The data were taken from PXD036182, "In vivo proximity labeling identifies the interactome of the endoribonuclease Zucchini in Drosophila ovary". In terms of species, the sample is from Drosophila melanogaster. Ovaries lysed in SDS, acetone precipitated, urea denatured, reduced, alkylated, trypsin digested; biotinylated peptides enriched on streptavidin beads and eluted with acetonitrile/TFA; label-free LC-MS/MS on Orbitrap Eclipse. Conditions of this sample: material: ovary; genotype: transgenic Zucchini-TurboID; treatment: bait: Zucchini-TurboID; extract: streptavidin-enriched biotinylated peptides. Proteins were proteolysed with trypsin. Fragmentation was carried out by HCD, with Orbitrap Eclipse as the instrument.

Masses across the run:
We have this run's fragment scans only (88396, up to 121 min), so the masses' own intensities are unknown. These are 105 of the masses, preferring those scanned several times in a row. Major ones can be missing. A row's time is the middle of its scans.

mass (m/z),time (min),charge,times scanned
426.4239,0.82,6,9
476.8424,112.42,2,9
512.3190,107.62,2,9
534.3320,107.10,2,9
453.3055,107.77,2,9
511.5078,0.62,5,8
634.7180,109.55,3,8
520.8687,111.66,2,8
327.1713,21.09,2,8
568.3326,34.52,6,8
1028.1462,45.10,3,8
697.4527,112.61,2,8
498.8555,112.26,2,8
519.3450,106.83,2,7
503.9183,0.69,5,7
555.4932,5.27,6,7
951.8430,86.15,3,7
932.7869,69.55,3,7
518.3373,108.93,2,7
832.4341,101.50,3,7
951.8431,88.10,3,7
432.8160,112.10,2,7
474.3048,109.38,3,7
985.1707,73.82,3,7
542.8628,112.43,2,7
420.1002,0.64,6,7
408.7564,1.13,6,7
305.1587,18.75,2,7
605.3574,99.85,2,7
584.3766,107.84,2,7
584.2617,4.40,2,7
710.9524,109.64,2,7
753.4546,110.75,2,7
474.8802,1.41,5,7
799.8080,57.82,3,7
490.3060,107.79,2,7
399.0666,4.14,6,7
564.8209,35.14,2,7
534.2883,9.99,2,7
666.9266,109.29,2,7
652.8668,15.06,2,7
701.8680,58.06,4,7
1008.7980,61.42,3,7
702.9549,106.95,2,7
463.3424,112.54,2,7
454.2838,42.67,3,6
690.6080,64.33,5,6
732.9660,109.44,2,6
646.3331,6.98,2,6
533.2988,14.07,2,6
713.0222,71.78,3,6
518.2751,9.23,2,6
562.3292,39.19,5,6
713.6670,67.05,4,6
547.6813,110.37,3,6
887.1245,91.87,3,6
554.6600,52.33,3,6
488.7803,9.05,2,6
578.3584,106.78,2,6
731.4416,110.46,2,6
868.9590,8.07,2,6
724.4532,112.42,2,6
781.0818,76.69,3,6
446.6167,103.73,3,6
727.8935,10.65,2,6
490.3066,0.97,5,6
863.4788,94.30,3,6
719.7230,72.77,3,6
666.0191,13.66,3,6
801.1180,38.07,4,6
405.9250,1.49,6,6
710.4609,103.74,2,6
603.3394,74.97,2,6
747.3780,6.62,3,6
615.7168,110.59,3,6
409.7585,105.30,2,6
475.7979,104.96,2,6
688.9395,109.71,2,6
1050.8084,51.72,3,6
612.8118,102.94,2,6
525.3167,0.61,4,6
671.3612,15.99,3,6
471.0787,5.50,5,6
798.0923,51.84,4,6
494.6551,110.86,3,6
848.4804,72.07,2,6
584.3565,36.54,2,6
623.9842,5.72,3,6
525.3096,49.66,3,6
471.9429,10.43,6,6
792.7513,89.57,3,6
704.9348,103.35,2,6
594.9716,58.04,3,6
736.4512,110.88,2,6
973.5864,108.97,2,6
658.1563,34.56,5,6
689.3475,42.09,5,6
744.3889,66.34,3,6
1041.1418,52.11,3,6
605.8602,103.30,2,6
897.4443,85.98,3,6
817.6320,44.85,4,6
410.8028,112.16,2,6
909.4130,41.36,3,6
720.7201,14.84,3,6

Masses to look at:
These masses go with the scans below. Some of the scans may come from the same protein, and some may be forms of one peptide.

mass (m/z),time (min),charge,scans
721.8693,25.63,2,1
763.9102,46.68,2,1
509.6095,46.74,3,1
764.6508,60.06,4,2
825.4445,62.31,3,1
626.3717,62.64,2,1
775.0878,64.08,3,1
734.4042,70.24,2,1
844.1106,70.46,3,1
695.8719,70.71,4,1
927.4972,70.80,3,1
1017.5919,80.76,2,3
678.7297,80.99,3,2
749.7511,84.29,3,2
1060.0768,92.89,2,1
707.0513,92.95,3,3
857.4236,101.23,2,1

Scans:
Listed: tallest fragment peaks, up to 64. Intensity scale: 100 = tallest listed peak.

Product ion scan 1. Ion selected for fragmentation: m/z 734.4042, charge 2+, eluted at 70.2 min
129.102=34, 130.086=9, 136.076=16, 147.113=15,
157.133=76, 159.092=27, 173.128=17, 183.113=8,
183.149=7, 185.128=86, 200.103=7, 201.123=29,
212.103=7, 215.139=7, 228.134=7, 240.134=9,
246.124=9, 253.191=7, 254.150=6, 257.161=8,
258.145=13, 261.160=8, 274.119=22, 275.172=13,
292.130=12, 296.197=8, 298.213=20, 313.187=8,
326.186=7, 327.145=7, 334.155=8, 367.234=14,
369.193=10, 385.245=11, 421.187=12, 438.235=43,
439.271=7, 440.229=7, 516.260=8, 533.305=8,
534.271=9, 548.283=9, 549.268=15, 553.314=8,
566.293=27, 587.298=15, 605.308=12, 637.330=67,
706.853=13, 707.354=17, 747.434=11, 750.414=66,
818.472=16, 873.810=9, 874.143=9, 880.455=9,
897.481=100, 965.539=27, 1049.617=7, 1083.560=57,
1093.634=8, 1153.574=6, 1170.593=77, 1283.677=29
Identified fragments: {"897.481": "y7", "185.128": "b2", "1170.593": "y9", "157.133": "a2", "637.330": "y5", "750.414": "y6", "1083.560": "y8", "438.235": "y3", "129.102": "y1-H2O", "201.123": "internal LS", "1283.677": "y10", "566.293": "y4", "159.092": "imm(W)", "274.119": "internal SW", "298.213": "b3", "173.128": "internal LS-CO", "136.076": "imm(Y)", "549.268": "y4-NH3", "147.113": "y1", "367.234": "b4-H2O", "258.145": "y2-NH3", "275.172": "y2", "292.130": "internal QY", "421.187": "internal SWF", "385.245": "b4", "246.124": "internal SW-CO", "534.271": "internal LSWF", "548.283": "y4-H2O", "880.455": "y7-NH3", "130.086": "y1-NH3", "334.155": "internal WF", "553.314": "b5-H2O", "257.161": "y2-H2O", "261.160": "internal FL", "313.187": "internal LAQ", "183.113": "internal LS-H2O", "200.103": "internal AQ", "1153.574": "y9-NH3"}
What it could be:
  ALLSWFLAQYQK (prob. 0.99)
Protein: DNA polymerase alpha catalytic subunit (PolA1, P26019)

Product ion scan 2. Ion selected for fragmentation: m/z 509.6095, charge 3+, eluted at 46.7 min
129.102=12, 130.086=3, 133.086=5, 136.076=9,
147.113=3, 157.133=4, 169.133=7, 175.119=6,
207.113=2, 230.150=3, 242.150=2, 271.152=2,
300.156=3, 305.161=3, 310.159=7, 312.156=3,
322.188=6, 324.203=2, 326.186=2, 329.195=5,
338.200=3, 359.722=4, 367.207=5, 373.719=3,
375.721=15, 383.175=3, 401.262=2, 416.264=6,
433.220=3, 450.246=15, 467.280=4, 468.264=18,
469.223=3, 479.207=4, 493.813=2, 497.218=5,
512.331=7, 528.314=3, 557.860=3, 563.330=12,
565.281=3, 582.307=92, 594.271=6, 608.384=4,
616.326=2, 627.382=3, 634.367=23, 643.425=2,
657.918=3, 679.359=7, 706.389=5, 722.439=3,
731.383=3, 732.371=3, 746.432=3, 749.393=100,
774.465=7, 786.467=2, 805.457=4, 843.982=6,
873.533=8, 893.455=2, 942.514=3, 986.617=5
Identified fragments: {"749.393": "y6", "582.307": "b3", "634.367": "y5", "468.264": "b2", "450.246": "y3", "563.330": "y4", "679.359": "b4", "175.119": "y1", "322.188": "y2", "732.371": "y6-NH3", "433.220": "y3-NH3", "305.161": "y2-NH3", "731.383": "y6-H2O", "300.156": "internal DAL", "469.223": "internal K(bio)N", "312.156": "internal PVD", "565.281": "b3-NH3", "893.455": "b6", "242.150": "internal LQ"}
What it could be:
  LK(bio)NPVDALQFR (prob. 0.90)
Protein: RH59033p (Marc, Q8SXE5)

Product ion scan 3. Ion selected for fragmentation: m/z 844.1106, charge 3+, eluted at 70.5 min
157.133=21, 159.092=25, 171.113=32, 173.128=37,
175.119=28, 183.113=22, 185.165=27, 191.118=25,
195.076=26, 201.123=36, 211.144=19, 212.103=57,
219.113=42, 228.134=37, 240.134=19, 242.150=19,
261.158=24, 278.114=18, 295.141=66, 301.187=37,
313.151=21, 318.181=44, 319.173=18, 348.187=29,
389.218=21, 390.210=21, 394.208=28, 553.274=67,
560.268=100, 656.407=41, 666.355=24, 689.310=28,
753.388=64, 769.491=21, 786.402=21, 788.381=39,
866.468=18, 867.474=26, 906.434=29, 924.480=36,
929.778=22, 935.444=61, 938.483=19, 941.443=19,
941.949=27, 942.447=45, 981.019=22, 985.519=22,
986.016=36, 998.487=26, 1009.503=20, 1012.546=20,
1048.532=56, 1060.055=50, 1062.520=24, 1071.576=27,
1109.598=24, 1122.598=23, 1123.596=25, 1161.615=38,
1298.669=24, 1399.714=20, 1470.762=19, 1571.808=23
Identified fragments: {"560.268": "y5", "295.141": "b3-H2O", "935.444": "y8", "212.103": "b2", "1048.532": "y9", "1060.055": "y19++", "788.381": "y7", "1161.615": "y10", "173.128": "internal TV-CO", "201.123": "internal TV", "924.480": "y16++", "348.187": "y3", "394.208": "b4-H2O", "689.310": "y6", "195.076": "b2-NH3", "1109.598": "y20++", "666.355": "b7-NH3", "1298.669": "y11", "261.158": "y2", "1571.808": "y14", "981.019": "y17++", "183.113": "internal TV-H2O", "786.402": "y14++", "313.151": "b3", "1399.714": "y12", "1470.762": "y13"}
What it could be:
  NPTVGTLYLTATHLIFVEPDSNK (prob. 0.99)
Protein: phosphatidylinositol-3,5-bisphosphate 3-phosphatase (Mtmr6, Q8MLR7)

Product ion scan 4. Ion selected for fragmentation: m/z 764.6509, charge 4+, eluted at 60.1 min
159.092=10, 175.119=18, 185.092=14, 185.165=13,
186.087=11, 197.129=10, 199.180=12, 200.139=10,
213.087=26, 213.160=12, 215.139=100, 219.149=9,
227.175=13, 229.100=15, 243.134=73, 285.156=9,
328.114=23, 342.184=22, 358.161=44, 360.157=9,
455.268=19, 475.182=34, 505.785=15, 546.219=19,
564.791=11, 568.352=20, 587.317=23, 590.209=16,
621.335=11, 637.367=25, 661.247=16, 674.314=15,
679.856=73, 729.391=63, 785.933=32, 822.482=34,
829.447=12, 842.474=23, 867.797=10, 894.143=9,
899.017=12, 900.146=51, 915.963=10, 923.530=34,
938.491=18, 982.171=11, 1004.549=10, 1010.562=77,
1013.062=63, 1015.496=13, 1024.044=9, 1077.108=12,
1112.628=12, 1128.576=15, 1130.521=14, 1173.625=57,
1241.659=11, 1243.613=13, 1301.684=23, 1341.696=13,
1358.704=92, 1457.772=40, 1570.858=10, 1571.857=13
Identified fragments: {"215.139": "a2", "1358.704": "y12", "1010.562": "y9", "679.856": "y12++", "243.134": "b2", "1013.062": "y18++", "729.391": "y13++", "1173.625": "y10", "900.146": "y24+++", "358.161": "b3", "1457.772": "y13", "822.482": "y7", "923.530": "y8", "475.182": "internal DPDF", "785.933": "y14++", "213.087": "internal DP", "637.367": "y5", "842.474": "y15++", "328.114": "internal DPD", "587.317": "y10++", "1301.684": "y11", "342.184": "internal PMI", "568.352": "internal PMILL", "455.268": "internal PMIL", "546.219": "internal PDFDA", "938.491": "y25+++", "175.119": "y1", "229.100": "internal PM", "505.785": "y9++", "674.314": "internal PDFDAK", "185.092": "internal DP-CO", "1571.857": "y14 isotope", "185.165": "internal LV-CO", "227.175": "internal IL", "1077.108": "y19++", "199.180": "internal IL-CO", "899.017": "y16++", "1112.628": "y20++", "829.447": "y22+++", "213.160": "internal LV", "186.087": "internal GQ", "867.797": "y23+++", "1570.858": "y14", "1004.549": "y18-NH3++", "200.139": "internal AK", "360.157": "internal PDF", "285.156": "internal VGQ"}
What it could be:
  LEDPDFDAKPMILLVGQYSTGKTTFIR (prob. 0.99)
Protein: RE59368p (Past1, Q8IGN0)

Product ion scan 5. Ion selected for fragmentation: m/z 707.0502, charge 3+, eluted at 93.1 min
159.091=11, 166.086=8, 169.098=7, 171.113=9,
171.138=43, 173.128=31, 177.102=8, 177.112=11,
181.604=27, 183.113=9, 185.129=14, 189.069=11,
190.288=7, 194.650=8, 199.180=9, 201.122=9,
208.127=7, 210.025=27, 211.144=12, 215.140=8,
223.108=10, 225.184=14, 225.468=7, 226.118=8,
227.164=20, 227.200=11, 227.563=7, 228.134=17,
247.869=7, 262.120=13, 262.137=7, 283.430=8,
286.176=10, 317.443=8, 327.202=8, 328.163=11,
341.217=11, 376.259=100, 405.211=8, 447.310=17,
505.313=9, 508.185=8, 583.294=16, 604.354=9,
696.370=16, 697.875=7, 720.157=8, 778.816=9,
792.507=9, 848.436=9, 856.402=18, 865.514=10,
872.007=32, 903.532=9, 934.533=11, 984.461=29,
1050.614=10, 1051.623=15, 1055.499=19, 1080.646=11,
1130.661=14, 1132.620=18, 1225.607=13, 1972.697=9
Identified fragments: {"984.461": "y9", "1055.499": "y10", "856.402": "y7", "228.134": "b3", "583.294": "y5", "696.370": "y6", "1225.607": "y12", "341.217": "b4", "934.533": "b10-NH3"}
What it could be:
  GGLLLNNVLGIAGAC(cam)LMGFTK (prob. 0.90)
Protein: Glucose transporter type 1 (Glut1, Q8IRI6)

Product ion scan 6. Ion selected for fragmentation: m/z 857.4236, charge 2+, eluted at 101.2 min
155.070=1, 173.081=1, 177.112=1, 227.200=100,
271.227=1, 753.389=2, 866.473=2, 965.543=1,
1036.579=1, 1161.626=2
Identified fragments: none
What it could be: no confident match

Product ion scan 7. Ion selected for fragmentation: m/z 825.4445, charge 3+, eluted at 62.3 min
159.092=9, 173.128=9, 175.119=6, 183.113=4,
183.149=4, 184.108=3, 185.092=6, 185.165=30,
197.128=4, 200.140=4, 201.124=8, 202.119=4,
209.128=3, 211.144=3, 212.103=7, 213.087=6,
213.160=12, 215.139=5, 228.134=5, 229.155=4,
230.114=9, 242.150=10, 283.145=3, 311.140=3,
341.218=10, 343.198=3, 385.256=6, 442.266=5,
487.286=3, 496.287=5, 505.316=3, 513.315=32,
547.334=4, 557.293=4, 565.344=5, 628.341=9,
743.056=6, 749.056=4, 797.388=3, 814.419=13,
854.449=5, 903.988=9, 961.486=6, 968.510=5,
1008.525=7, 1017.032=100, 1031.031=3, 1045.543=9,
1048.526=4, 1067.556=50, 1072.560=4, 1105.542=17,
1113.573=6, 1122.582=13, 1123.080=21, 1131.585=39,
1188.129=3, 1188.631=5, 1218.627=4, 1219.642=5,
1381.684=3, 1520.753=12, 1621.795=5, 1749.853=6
Identified fragments: {"1017.032": "y17++", "1067.556": "y18++", "1131.585": "y19++", "513.315": "y4", "185.165": "a2", "1123.080": "y19-NH3++", "1105.542": "y9", "814.419": "y6", "1122.582": "y19-H2O++", "213.160": "b2", "341.218": "b3", "242.150": "internal LQ", "1045.543": "b18++", "903.988": "y15++", "159.092": "imm(W)", "230.114": "internal QT", "628.341": "y5", "1008.525": "y17-NH3++", "212.103": "internal QT-H2O", "175.119": "y1", "385.256": "y3", "961.486": "y7", "1188.631": "y20++ isotope", "854.449": "y14++", "496.287": "y4-NH3", "442.266": "b4", "968.510": "y16++", "1048.526": "y8", "1218.627": "y10", "183.149": "internal PL-CO", "202.119": "internal QT-CO", "1381.684": "y11", "1188.129": "y20++", "343.198": "internal LQT", "797.388": "y6-NH3", "211.144": "internal PL"}
What it could be:
  VLQTPEVARVYIGSFWDQPLR (prob. 0.99)
Protein: RE59368p (Past1, Q8IGN0)

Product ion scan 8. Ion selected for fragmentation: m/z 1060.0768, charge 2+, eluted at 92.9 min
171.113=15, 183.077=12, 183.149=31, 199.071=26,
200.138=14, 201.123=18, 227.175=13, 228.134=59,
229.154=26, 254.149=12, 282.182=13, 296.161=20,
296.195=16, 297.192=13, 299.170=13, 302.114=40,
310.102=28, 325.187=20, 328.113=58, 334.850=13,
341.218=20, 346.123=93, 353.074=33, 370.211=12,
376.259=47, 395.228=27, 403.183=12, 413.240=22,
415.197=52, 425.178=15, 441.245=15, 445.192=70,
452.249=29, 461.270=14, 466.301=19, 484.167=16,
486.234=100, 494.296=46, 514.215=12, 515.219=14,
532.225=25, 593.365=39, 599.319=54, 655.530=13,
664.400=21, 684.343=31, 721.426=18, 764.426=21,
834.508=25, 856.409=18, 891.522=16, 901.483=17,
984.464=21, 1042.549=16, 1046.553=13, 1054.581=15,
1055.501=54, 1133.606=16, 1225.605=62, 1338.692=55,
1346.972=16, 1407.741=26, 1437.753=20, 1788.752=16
Same neutral mass as scan 5, at another charge and at about the same time. Shared peaks include scan 5's b3, b4, y7, y9, y10 and y12.
Identified fragments: {"1225.605": "y12", "228.134": "b3", "1338.692": "y13", "1055.501": "y10", "452.249": "y4", "395.228": "y3", "984.464": "y9", "764.426": "b8-NH3", "341.218": "b4", "1437.753": "y14", "856.409": "y7", "441.245": "internal LNNV", "200.138": "a3", "299.170": "internal GIAG"}
What it could be:
  GGLLLNNVLGIAGAC(cam)LMGFTK (prob. 0.99)
Protein: Glucose transporter type 1 (Glut1, Q8IRI6)

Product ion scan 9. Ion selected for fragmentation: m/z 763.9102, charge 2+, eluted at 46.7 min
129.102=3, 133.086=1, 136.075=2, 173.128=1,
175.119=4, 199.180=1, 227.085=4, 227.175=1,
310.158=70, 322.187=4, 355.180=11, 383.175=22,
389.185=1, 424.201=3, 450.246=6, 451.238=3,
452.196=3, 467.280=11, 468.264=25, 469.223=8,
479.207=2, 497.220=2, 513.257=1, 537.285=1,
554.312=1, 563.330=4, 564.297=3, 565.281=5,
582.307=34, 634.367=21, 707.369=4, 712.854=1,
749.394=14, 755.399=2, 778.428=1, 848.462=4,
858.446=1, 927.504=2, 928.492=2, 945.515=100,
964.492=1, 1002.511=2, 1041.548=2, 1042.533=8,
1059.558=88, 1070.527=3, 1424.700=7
Same neutral mass as scan 2, in a different charge state and at about the same time. The peaks in common include that scan's b2, b3, y1, y2, y3, y4, y5 and y6.
Identified fragments: {"945.515": "y8", "1059.558": "y9", "582.307": "b3", "468.264": "b2", "634.367": "y5", "749.394": "y6", "1042.533": "y9-NH3", "469.223": "internal K(bio)N", "450.246": "y3", "565.281": "b3-NH3", "848.462": "y7", "563.330": "y4", "175.119": "y1", "707.369": "y10++", "322.187": "y2", "451.238": "b2-NH3", "564.297": "b3-H2O", "928.492": "y8-NH3", "1041.548": "y9-H2O", "927.504": "y8-H2O", "755.399": "prec-NH3++", "554.312": "a3", "964.492": "b7", "778.428": "b5"}
What it could be:
  LK(bio)NPVDALQFR (prob. 0.90)
Protein: RH59033p (Marc, Q8SXE5)

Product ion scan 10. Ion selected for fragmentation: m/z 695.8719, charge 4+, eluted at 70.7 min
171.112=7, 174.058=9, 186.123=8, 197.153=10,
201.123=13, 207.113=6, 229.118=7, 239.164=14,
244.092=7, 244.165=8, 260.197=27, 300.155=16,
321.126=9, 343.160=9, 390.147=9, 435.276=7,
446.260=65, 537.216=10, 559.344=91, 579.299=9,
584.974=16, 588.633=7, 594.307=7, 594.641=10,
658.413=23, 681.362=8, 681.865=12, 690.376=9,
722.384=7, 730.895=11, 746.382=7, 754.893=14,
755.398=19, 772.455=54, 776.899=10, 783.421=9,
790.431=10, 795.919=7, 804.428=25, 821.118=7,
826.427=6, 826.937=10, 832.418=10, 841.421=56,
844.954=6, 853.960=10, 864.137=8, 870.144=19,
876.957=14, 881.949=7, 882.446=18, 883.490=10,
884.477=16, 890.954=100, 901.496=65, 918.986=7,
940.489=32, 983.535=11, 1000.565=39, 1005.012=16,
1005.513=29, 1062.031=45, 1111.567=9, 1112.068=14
Identified fragments: {"890.954": "b14++", "559.344": "y5", "901.496": "y8", "446.260": "y4", "841.421": "b13++", "772.455": "y7", "1062.031": "b17++", "1000.565": "y9", "940.489": "b15++", "1005.513": "b16++ isotope", "260.197": "y2", "658.413": "y6", "882.446": "b14-NH3++", "300.155": "internal IGE", "884.477": "y8-NH3", "1005.012": "b16++", "1112.068": "b18++ isotope", "201.123": "internal EV-CO", "983.535": "y9-NH3", "594.641": "b14+++ isotope", "776.899": "b12++", "883.490": "y8-H2O", "832.418": "b13-H2O++", "537.216": "b4-H2O", "343.160": "internal VEN", "174.058": "b1", "1111.567": "b18++", "390.147": "b3-H2O", "321.126": "b2", "229.118": "internal EV", "594.307": "b14+++", "171.112": "internal IG", "881.949": "b14-H2O++", "244.092": "internal EN"}
What it could be:
  (ac)-MFSFLKREKNTQEVVENVIGELK (prob. 0.98)
Protein: RE59368p (Past1, Q8IGN0)

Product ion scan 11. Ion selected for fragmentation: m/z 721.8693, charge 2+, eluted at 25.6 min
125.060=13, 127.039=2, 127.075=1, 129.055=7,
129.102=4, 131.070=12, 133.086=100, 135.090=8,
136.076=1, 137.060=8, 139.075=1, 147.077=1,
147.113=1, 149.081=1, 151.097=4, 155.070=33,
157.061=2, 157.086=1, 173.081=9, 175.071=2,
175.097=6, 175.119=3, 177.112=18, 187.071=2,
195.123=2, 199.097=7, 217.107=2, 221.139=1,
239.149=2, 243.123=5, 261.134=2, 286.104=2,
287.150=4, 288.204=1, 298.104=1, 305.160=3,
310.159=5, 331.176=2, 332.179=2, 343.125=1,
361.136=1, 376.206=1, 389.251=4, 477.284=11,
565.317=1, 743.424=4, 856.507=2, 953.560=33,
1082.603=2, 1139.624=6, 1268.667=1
Identified fragments: {"953.560": "y6", "477.284": "y6++", "1139.624": "y8", "743.424": "y4", "389.251": "y3", "175.119": "y1", "286.104": "b3-H2O", "856.507": "y5", "1082.603": "y7", "157.061": "b2-H2O", "175.071": "b2", "1268.667": "y9", "288.204": "y2", "147.077": "a2", "565.317": "internal PLK(bio)", "343.125": "b4-H2O", "361.136": "b4"}
What it could be:
  SSEGEPLK(bio)TLR (prob. 0.90)
Protein: RH59033p (Marc, Q8SXE5)

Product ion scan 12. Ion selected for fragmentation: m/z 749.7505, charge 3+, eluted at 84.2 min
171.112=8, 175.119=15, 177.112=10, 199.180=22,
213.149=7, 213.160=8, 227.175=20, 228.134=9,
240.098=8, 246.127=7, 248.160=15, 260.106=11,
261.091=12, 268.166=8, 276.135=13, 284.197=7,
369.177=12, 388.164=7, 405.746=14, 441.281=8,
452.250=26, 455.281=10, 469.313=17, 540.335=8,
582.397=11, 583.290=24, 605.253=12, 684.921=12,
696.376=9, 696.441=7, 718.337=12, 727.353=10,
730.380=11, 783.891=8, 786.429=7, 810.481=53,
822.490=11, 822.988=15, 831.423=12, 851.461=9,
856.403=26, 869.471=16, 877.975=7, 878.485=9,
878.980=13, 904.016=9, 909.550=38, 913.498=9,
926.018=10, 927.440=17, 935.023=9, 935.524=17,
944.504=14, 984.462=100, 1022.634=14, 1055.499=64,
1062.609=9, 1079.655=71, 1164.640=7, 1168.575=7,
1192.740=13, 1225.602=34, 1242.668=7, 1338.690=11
Relative to scan 8, this peptide measures about 128.09 Da heavier. The peaks in common include that scan's y4, y7, y9, y10, y12 and y13. Moved by the same mass: scan 8's b4 to 469.313 (b5 here).
Identified fragments: {"984.462": "y9", "1079.655": "b11", "1055.499": "y10", "810.481": "b8", "909.550": "b9", "1225.602": "y12", "452.250": "y4", "856.403": "y7", "583.290": "y5", "199.180": "internal LL-CO", "227.175": "internal LL", "927.440": "y8", "469.313": "b5", "248.160": "y2", "405.746": "b8++", "1022.634": "b10", "1192.740": "b12", "582.397": "b6", "1338.690": "y13", "455.281": "b9++", "228.134": "internal LN", "696.376": "y6", "540.335": "b11++", "213.160": "internal VL", "171.112": "internal GL", "1168.575": "y11", "696.441": "b7", "284.197": "internal GLL"}
What it could be:
  KGGLLLNNVLGIAGAC(cam)LMGFTK (prob. 0.99)
Protein: Glucose transporter type 1 (Glut1, Q8IRI6)

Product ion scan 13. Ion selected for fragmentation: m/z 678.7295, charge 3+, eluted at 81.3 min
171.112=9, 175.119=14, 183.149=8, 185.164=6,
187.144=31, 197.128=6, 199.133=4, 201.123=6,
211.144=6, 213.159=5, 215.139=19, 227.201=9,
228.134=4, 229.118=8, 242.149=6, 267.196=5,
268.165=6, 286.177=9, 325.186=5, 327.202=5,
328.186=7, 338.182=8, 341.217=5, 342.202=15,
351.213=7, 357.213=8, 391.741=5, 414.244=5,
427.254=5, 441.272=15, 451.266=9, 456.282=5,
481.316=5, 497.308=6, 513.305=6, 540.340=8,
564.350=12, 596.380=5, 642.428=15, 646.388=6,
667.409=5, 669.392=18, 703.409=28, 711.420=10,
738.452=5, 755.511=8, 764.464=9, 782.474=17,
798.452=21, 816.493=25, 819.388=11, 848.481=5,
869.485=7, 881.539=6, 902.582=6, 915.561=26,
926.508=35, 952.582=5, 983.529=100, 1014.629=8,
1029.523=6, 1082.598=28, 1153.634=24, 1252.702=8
Identified fragments: {"983.529": "y9", "926.508": "y8", "187.144": "a2", "1082.598": "y10", "1153.634": "y11", "798.452": "y6", "215.139": "b2", "669.392": "b8", "782.474": "b9", "175.119": "y1", "564.350": "y4", "711.420": "y5", "451.266": "y3", "286.177": "b3", "764.464": "b9-H2O", "171.112": "internal AV", "357.213": "b4", "1252.702": "y12", "338.182": "y2", "869.485": "y7", "268.165": "b3-H2O", "881.539": "b10", "197.128": "b2-H2O", "185.164": "internal LV-CO", "242.149": "internal AAV", "513.305": "b6", "213.159": "internal LV", "456.282": "b5", "341.217": "internal GLVA", "327.202": "internal AVGV", "952.582": "b11", "228.134": "internal AVG"}
What it could be:
  TLAAVGVGLVAVGGASFLLYR (prob. 0.99)
Protein: RH59033p (Marc, Q8SXE5)

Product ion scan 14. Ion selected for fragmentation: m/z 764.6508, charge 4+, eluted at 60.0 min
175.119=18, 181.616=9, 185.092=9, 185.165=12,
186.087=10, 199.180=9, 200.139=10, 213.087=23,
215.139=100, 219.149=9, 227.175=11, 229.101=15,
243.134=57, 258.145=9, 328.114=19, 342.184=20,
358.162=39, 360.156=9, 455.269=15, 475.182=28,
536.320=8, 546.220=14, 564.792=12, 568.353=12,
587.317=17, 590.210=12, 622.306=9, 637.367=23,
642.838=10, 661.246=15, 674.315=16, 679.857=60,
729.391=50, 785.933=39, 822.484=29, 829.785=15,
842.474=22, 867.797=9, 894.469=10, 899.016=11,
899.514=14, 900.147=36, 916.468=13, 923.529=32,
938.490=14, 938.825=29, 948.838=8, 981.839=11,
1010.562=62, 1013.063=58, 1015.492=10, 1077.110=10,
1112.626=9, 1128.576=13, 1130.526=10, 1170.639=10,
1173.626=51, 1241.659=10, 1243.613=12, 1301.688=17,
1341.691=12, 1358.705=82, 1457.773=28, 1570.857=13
Same precursor as scan 4 and at about the same time. Recurring here: scan 4's y15++, y16++, y18++, y19++, y20++, y23+++, y24+++ and y25+++.
Identified fragments: {"215.139": "a2", "1358.705": "y12", "1010.562": "y9", "679.857": "y12++", "1013.063": "y18++", "243.134": "b2", "1173.626": "y10", "729.391": "y13++", "358.162": "b3", "785.933": "y14++", "900.147": "y24+++", "923.529": "y8", "822.484": "y7", "938.825": "y25+++ isotope", "475.182": "internal DPDF", "1457.773": "y13", "213.087": "internal DP", "637.367": "y5", "842.474": "y15++", "342.184": "internal PMI", "328.114": "internal DPD", "175.119": "y1", "587.317": "y10++", "1301.688": "y11", "674.315": "internal PDFDAK", "455.269": "internal PMIL", "229.101": "internal PM", "938.490": "y25+++", "546.220": "internal PDFDA", "899.514": "y16++ isotope", "1570.857": "y14", "568.353": "internal PMILL", "1341.691": "y12-NH3", "227.175": "internal IL", "899.016": "y16++", "642.838": "y11-NH3++", "200.139": "internal AK", "186.087": "internal GQ", "1077.110": "y19++", "199.180": "internal IL-CO", "185.092": "internal DP-CO", "360.156": "internal PDF", "1112.626": "y20++", "867.797": "y23+++", "536.320": "y4"}
What it could be:
  LEDPDFDAKPMILLVGQYSTGKTTFIR (prob. 0.99)
Protein: RE59368p (Past1, Q8IGN0)

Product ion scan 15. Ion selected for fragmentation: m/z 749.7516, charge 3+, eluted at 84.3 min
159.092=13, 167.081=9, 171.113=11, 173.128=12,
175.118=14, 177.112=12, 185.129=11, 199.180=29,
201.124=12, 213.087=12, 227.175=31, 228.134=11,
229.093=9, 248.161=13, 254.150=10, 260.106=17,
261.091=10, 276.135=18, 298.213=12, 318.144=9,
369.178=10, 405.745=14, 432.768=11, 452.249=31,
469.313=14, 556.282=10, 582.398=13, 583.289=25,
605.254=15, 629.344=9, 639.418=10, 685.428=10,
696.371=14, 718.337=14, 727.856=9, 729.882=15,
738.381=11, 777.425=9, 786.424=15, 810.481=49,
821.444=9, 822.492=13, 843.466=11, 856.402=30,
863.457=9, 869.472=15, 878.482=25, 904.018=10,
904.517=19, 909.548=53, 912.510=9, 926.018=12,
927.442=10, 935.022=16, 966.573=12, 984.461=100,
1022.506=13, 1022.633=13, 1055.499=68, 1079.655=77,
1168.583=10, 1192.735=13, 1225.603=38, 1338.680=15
The same precursor as scan 12 and at about the same time. Recurring here: that scan's y6, y7, y8, y9, y10, y11, y12 and y13.
Identified fragments: {"984.461": "y9", "1079.655": "b11", "1055.499": "y10", "909.548": "b9", "810.481": "b8", "1225.603": "y12", "227.175": "internal LL", "452.249": "y4", "856.402": "y7", "199.180": "internal LL-CO", "583.289": "y5", "1338.680": "y13", "405.745": "b8++", "696.371": "y6", "469.313": "b5", "248.161": "y2", "1022.633": "b10", "1192.735": "b12", "582.398": "b6", "228.134": "internal LN", "171.113": "internal GL", "185.129": "internal IA", "927.442": "y8", "1168.583": "y11", "229.093": "internal NN"}
What it could be:
  KGGLLLNNVLGIAGAC(cam)LMGFTK (prob. 0.99)
Protein: Glucose transporter type 1 (Glut1, Q8IRI6)

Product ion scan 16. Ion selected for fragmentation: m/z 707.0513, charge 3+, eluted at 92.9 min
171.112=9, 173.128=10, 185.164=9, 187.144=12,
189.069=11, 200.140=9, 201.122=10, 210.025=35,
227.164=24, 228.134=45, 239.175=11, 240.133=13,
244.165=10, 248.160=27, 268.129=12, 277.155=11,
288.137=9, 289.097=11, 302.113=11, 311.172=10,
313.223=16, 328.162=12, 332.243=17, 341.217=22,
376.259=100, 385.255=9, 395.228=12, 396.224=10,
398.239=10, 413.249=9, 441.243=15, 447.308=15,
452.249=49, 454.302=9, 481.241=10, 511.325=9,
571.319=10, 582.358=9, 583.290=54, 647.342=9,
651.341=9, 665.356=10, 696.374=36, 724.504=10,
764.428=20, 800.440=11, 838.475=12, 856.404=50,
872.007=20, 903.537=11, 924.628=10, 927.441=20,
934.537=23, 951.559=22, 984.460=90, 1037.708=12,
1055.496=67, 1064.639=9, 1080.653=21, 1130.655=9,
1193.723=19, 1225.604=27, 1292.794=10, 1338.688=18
The same precursor as scan 5 and at about the same time. Shared peaks include that scan's b3, b4, y5, y6, y7, y9, y10 and y12.
Identified fragments: {"984.460": "y9", "1055.496": "y10", "583.290": "y5", "856.404": "y7", "452.249": "y4", "228.134": "b3", "696.374": "y6", "248.160": "y2", "1225.604": "y12", "934.537": "b10-NH3", "951.559": "b10", "341.217": "b4", "764.428": "b8-NH3", "927.441": "y8", "1338.688": "y13", "313.223": "a4", "441.243": "internal LNNV", "328.162": "internal NNV", "395.228": "y3", "189.069": "internal MG", "289.097": "internal GAC(cam)", "665.356": "b7-NH3", "454.302": "b5", "1064.639": "b11", "200.140": "a3", "171.112": "internal GL"}
What it could be:
  GGLLLNNVLGIAGAC(cam)LMGFTK (prob. 0.99)
Protein: Glucose transporter type 1 (Glut1, Q8IRI6)
Probably co-isolated: IYVLTVLLLPIR (2+), giving b2 277.155, y3 385.255, y6 724.504, y8 924.628, y9 1037.708

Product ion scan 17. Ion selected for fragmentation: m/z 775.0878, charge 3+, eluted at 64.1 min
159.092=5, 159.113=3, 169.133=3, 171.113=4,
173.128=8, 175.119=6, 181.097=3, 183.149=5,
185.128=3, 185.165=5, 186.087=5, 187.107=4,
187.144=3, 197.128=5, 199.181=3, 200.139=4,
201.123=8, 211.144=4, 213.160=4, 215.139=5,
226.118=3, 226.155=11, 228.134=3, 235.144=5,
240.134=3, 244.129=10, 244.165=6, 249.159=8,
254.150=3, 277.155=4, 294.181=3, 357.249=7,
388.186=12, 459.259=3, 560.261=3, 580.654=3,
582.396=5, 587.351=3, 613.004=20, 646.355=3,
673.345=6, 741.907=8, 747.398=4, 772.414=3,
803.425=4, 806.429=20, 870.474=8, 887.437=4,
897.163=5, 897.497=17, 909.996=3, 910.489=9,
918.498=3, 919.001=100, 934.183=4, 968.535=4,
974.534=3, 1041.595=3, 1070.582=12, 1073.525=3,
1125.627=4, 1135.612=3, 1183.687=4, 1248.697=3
Identified fragments: {"919.001": "y16++", "806.429": "y14++", "388.186": "b3", "910.489": "y16-NH3++", "870.474": "y15++", "741.907": "y13++", "175.119": "y1", "197.128": "a2", "968.535": "y17++", "909.996": "y16-H2O++", "459.259": "internal TLML"}
What it could be:
  (pyro)-QIYVPKEATTLMLISSSRFR (prob. 0.90)
Protein: phosphatidylinositol-3,5-bisphosphate 3-phosphatase (Mtmr6, Q8MLR7)

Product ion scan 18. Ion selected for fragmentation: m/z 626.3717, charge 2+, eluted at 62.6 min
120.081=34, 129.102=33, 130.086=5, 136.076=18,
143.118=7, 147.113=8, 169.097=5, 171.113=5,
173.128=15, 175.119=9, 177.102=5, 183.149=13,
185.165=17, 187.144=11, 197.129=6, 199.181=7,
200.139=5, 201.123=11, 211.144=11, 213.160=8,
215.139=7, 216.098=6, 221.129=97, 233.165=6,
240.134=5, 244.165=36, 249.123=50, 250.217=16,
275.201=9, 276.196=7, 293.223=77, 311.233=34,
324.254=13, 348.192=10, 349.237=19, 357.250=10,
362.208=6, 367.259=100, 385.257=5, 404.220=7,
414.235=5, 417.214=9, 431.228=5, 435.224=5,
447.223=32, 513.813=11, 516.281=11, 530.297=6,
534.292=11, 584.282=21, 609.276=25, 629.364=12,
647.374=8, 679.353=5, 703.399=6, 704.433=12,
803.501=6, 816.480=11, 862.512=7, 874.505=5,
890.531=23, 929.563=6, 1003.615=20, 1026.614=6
Identified fragments: {"221.129": "a2", "249.123": "b2", "244.165": "y2", "120.081": "imm(F)", "129.102": "y1-H2O", "890.531": "y8", "1003.615": "y9", "704.433": "y6", "348.192": "internal FLS", "357.250": "y3", "147.113": "y1", "803.501": "y7", "362.208": "b3", "530.297": "b5-H2O", "431.228": "b4-H2O", "130.086": "y1-NH3", "435.224": "internal SVTF"}
What it could be:
  TFLSVTFVIPK (prob. 0.99)
Protein: phosphatidylinositol-3,5-bisphosphate 3-phosphatase (Mtmr6, Q8MLR7)

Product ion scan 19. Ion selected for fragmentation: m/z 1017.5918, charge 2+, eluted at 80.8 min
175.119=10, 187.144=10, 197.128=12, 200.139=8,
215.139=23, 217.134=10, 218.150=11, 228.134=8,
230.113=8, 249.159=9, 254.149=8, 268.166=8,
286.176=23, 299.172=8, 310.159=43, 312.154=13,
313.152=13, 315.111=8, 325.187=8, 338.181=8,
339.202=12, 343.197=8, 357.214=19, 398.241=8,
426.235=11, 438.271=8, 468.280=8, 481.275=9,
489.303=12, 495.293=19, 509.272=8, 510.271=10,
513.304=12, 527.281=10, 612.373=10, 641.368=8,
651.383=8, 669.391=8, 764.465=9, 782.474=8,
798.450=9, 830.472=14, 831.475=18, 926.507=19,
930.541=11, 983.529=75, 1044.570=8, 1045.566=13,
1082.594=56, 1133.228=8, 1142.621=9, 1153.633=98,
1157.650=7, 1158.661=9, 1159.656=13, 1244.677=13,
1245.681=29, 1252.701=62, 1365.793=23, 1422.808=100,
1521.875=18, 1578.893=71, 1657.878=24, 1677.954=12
Same neutral mass as scan 13, at another charge and at about the same time. The peaks in common include scan 13's y1, y2, y6, y8, y9, y10, y11 and y12.
Identified fragments: {"1422.808": "y14", "1153.633": "y11", "983.529": "y9", "1578.893": "y16", "1252.701": "y12", "1082.594": "y10", "1365.793": "y13", "215.139": "b2", "286.176": "b3", "926.507": "y8", "495.293": "b6-H2O", "357.214": "b4", "1521.875": "y15", "513.304": "b6", "1677.954": "y17", "197.128": "b2-H2O", "339.202": "b4-H2O", "175.119": "y1", "612.373": "b7", "187.144": "a2", "764.465": "b9-H2O", "798.450": "y6", "782.474": "b9", "338.181": "y2", "228.134": "internal AVG", "438.271": "b5-H2O", "299.172": "internal AAVG", "651.383": "b8-H2O", "268.166": "b3-H2O", "669.391": "b8"}
What it could be:
  TLAAVGVGLVAVGGASFLLYR (prob. 0.99)
Protein: RH59033p (Marc, Q8SXE5)

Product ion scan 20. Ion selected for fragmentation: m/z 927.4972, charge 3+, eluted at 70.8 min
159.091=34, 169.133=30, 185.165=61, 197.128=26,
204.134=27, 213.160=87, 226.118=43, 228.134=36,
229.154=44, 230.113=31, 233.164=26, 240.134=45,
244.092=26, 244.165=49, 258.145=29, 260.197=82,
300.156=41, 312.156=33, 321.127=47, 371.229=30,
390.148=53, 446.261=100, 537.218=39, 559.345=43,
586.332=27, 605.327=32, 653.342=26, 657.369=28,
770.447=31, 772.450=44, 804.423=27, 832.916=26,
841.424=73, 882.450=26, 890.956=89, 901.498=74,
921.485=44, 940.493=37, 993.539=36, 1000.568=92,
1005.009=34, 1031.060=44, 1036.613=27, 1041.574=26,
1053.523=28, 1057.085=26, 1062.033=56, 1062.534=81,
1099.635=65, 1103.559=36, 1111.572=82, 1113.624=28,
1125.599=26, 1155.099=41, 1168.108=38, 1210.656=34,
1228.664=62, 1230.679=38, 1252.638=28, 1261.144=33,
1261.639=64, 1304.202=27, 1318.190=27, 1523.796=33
Same neutral mass as scan 10, in a different charge state and at about the same time. The peaks in common include scan 10's b17++, b18++, y2, y4, y5, y7, y8 and y9.
Identified fragments: {"446.261": "y4", "1000.568": "y9", "890.956": "b14++", "213.160": "internal VI", "260.197": "y2", "1111.572": "b18++", "1062.534": "b17++ isotope", "901.498": "y8", "841.424": "b13++", "1099.635": "y10", "1261.639": "b21++ isotope", "185.165": "internal VI-CO", "1062.033": "b17++", "390.148": "b3-H2O", "321.127": "b2", "240.134": "internal EK-H2O", "772.450": "y7", "921.485": "prec-H2O+++", "559.345": "y5", "300.156": "internal IGE", "537.218": "b4-H2O", "1168.108": "b19++", "1230.679": "y21++", "940.493": "b15++", "1005.009": "b16++", "1210.656": "y11-H2O", "1261.144": "b21++", "605.327": "b9++", "230.113": "internal TQ", "371.229": "y3-H2O", "258.145": "internal EK", "1113.624": "y19++", "1053.523": "b17-NH3++", "1252.638": "b21-NH3++", "1304.202": "y22++", "882.450": "b14-NH3++", "653.342": "b10-H2O++", "832.916": "b13-NH3++", "1057.085": "y18++", "244.092": "internal EN"}
What it could be:
  (ac)-MFSFLKREKNTQEVVENVIGELK (prob. 0.99)
Protein: RE59368p (Past1, Q8IGN0)

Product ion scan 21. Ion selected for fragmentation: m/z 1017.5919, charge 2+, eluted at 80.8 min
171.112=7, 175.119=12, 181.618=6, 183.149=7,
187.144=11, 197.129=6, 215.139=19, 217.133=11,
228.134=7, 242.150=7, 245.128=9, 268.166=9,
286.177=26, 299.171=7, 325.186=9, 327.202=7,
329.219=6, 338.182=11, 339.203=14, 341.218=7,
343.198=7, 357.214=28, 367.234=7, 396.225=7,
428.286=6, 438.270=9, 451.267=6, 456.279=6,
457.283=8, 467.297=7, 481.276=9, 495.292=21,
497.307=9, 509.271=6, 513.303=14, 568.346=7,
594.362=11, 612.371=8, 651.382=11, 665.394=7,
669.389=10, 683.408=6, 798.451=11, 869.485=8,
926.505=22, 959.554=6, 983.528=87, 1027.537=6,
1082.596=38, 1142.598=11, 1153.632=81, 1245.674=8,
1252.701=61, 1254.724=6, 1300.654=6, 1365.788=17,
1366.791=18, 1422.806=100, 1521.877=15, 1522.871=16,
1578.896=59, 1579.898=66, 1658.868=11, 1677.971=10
Same precursor as scan 19 and at about the same time. The peaks in common include scan 19's y10, y11, y12, y13, y14, y15, y16 and y17.
Identified fragments: {"1422.806": "y14", "983.528": "y9", "1153.632": "y11", "1579.898": "y16 isotope", "1252.701": "y12", "1578.896": "y16", "1082.596": "y10", "357.214": "b4", "286.177": "b3", "926.505": "y8", "495.292": "b6-H2O", "215.139": "b2", "1366.791": "y13 isotope", "1365.788": "y13", "1522.871": "y15 isotope", "1521.877": "y15", "513.303": "b6", "339.203": "b4-H2O", "175.119": "y1", "651.382": "b8-H2O", "187.144": "a2", "338.182": "y2", "594.362": "b7-H2O", "798.451": "y6", "1677.971": "y17", "669.389": "b8", "268.166": "b3-H2O", "438.270": "b5-H2O", "612.371": "b7", "869.485": "y7", "327.202": "internal AVGV", "228.134": "internal AVG", "171.112": "internal AV", "341.218": "internal GLVA", "242.150": "internal AAV", "299.171": "internal AAVG", "329.219": "a4", "451.267": "y3", "197.129": "b2-H2O", "428.286": "a5", "456.279": "b5"}
What it could be:
  TLAAVGVGLVAVGGASFLLYR (prob. 0.99)
Protein: RH59033p (Marc, Q8SXE5)

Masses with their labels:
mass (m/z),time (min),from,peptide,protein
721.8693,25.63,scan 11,SSEGEPLK(bio)TLR,Marc
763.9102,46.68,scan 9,LK(bio)NPVDALQFR,Marc
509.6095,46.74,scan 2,LK(bio)NPVDALQFR,Marc
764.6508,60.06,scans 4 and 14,LEDPDFDAKPMILLVGQYSTGKTTFIR,Past1
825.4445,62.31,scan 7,VLQTPEVARVYIGSFWDQPLR,Past1
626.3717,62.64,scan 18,TFLSVTFVIPK,Mtmr6
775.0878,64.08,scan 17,(pyro)-QIYVPKEATTLMLISSSRFR,Mtmr6
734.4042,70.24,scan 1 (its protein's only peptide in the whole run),ALLSWFLAQYQK,PolA1 (rests on one peptide)
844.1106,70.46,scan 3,NPTVGTLYLTATHLIFVEPDSNK,Mtmr6
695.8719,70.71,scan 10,(ac)-MFSFLKREKNTQEVVENVIGELK,Past1
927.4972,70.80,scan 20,(ac)-MFSFLKREKNTQEVVENVIGELK,Past1
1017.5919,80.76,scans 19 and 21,TLAAVGVGLVAVGGASFLLYR,Marc
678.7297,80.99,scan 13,TLAAVGVGLVAVGGASFLLYR,Marc
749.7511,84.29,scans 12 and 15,KGGLLLNNVLGIAGAC(cam)LMGFTK,Glut1
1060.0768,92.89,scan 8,GGLLLNNVLGIAGAC(cam)LMGFTK,Glut1
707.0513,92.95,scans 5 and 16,GGLLLNNVLGIAGAC(cam)LMGFTK,Glut1
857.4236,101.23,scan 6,unknown,-

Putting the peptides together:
- Scans 2, 9, 11, 13, 19 and 21: 3 peptides of RH59033p (Marc, Q8SXE5). These scans cover residues 16-36, 234-244 and 295-305 of its 340 residues.
- Scans 3, 17 and 18: 3 peptides of phosphatidylinositol-3,5-bisphosphate 3-phosphatase (Mtmr6, Q8MLR7). These scans cover residues 94-116, 146-156 and 234-253 of its 761 residues.
- Scans 4, 7, 10, 14 and 20: 3 peptides of RE59368p (Past1, Q8IGN0). These scans cover residues 1-23, 47-73 and 240-260 of its 534 residues.
- Scans 5, 8, 12, 15 and 16: 2 peptides of Glucose transporter type 1 (Glut1, Q8IRI6). These scans cover residues 94-115 of its 1440 residues.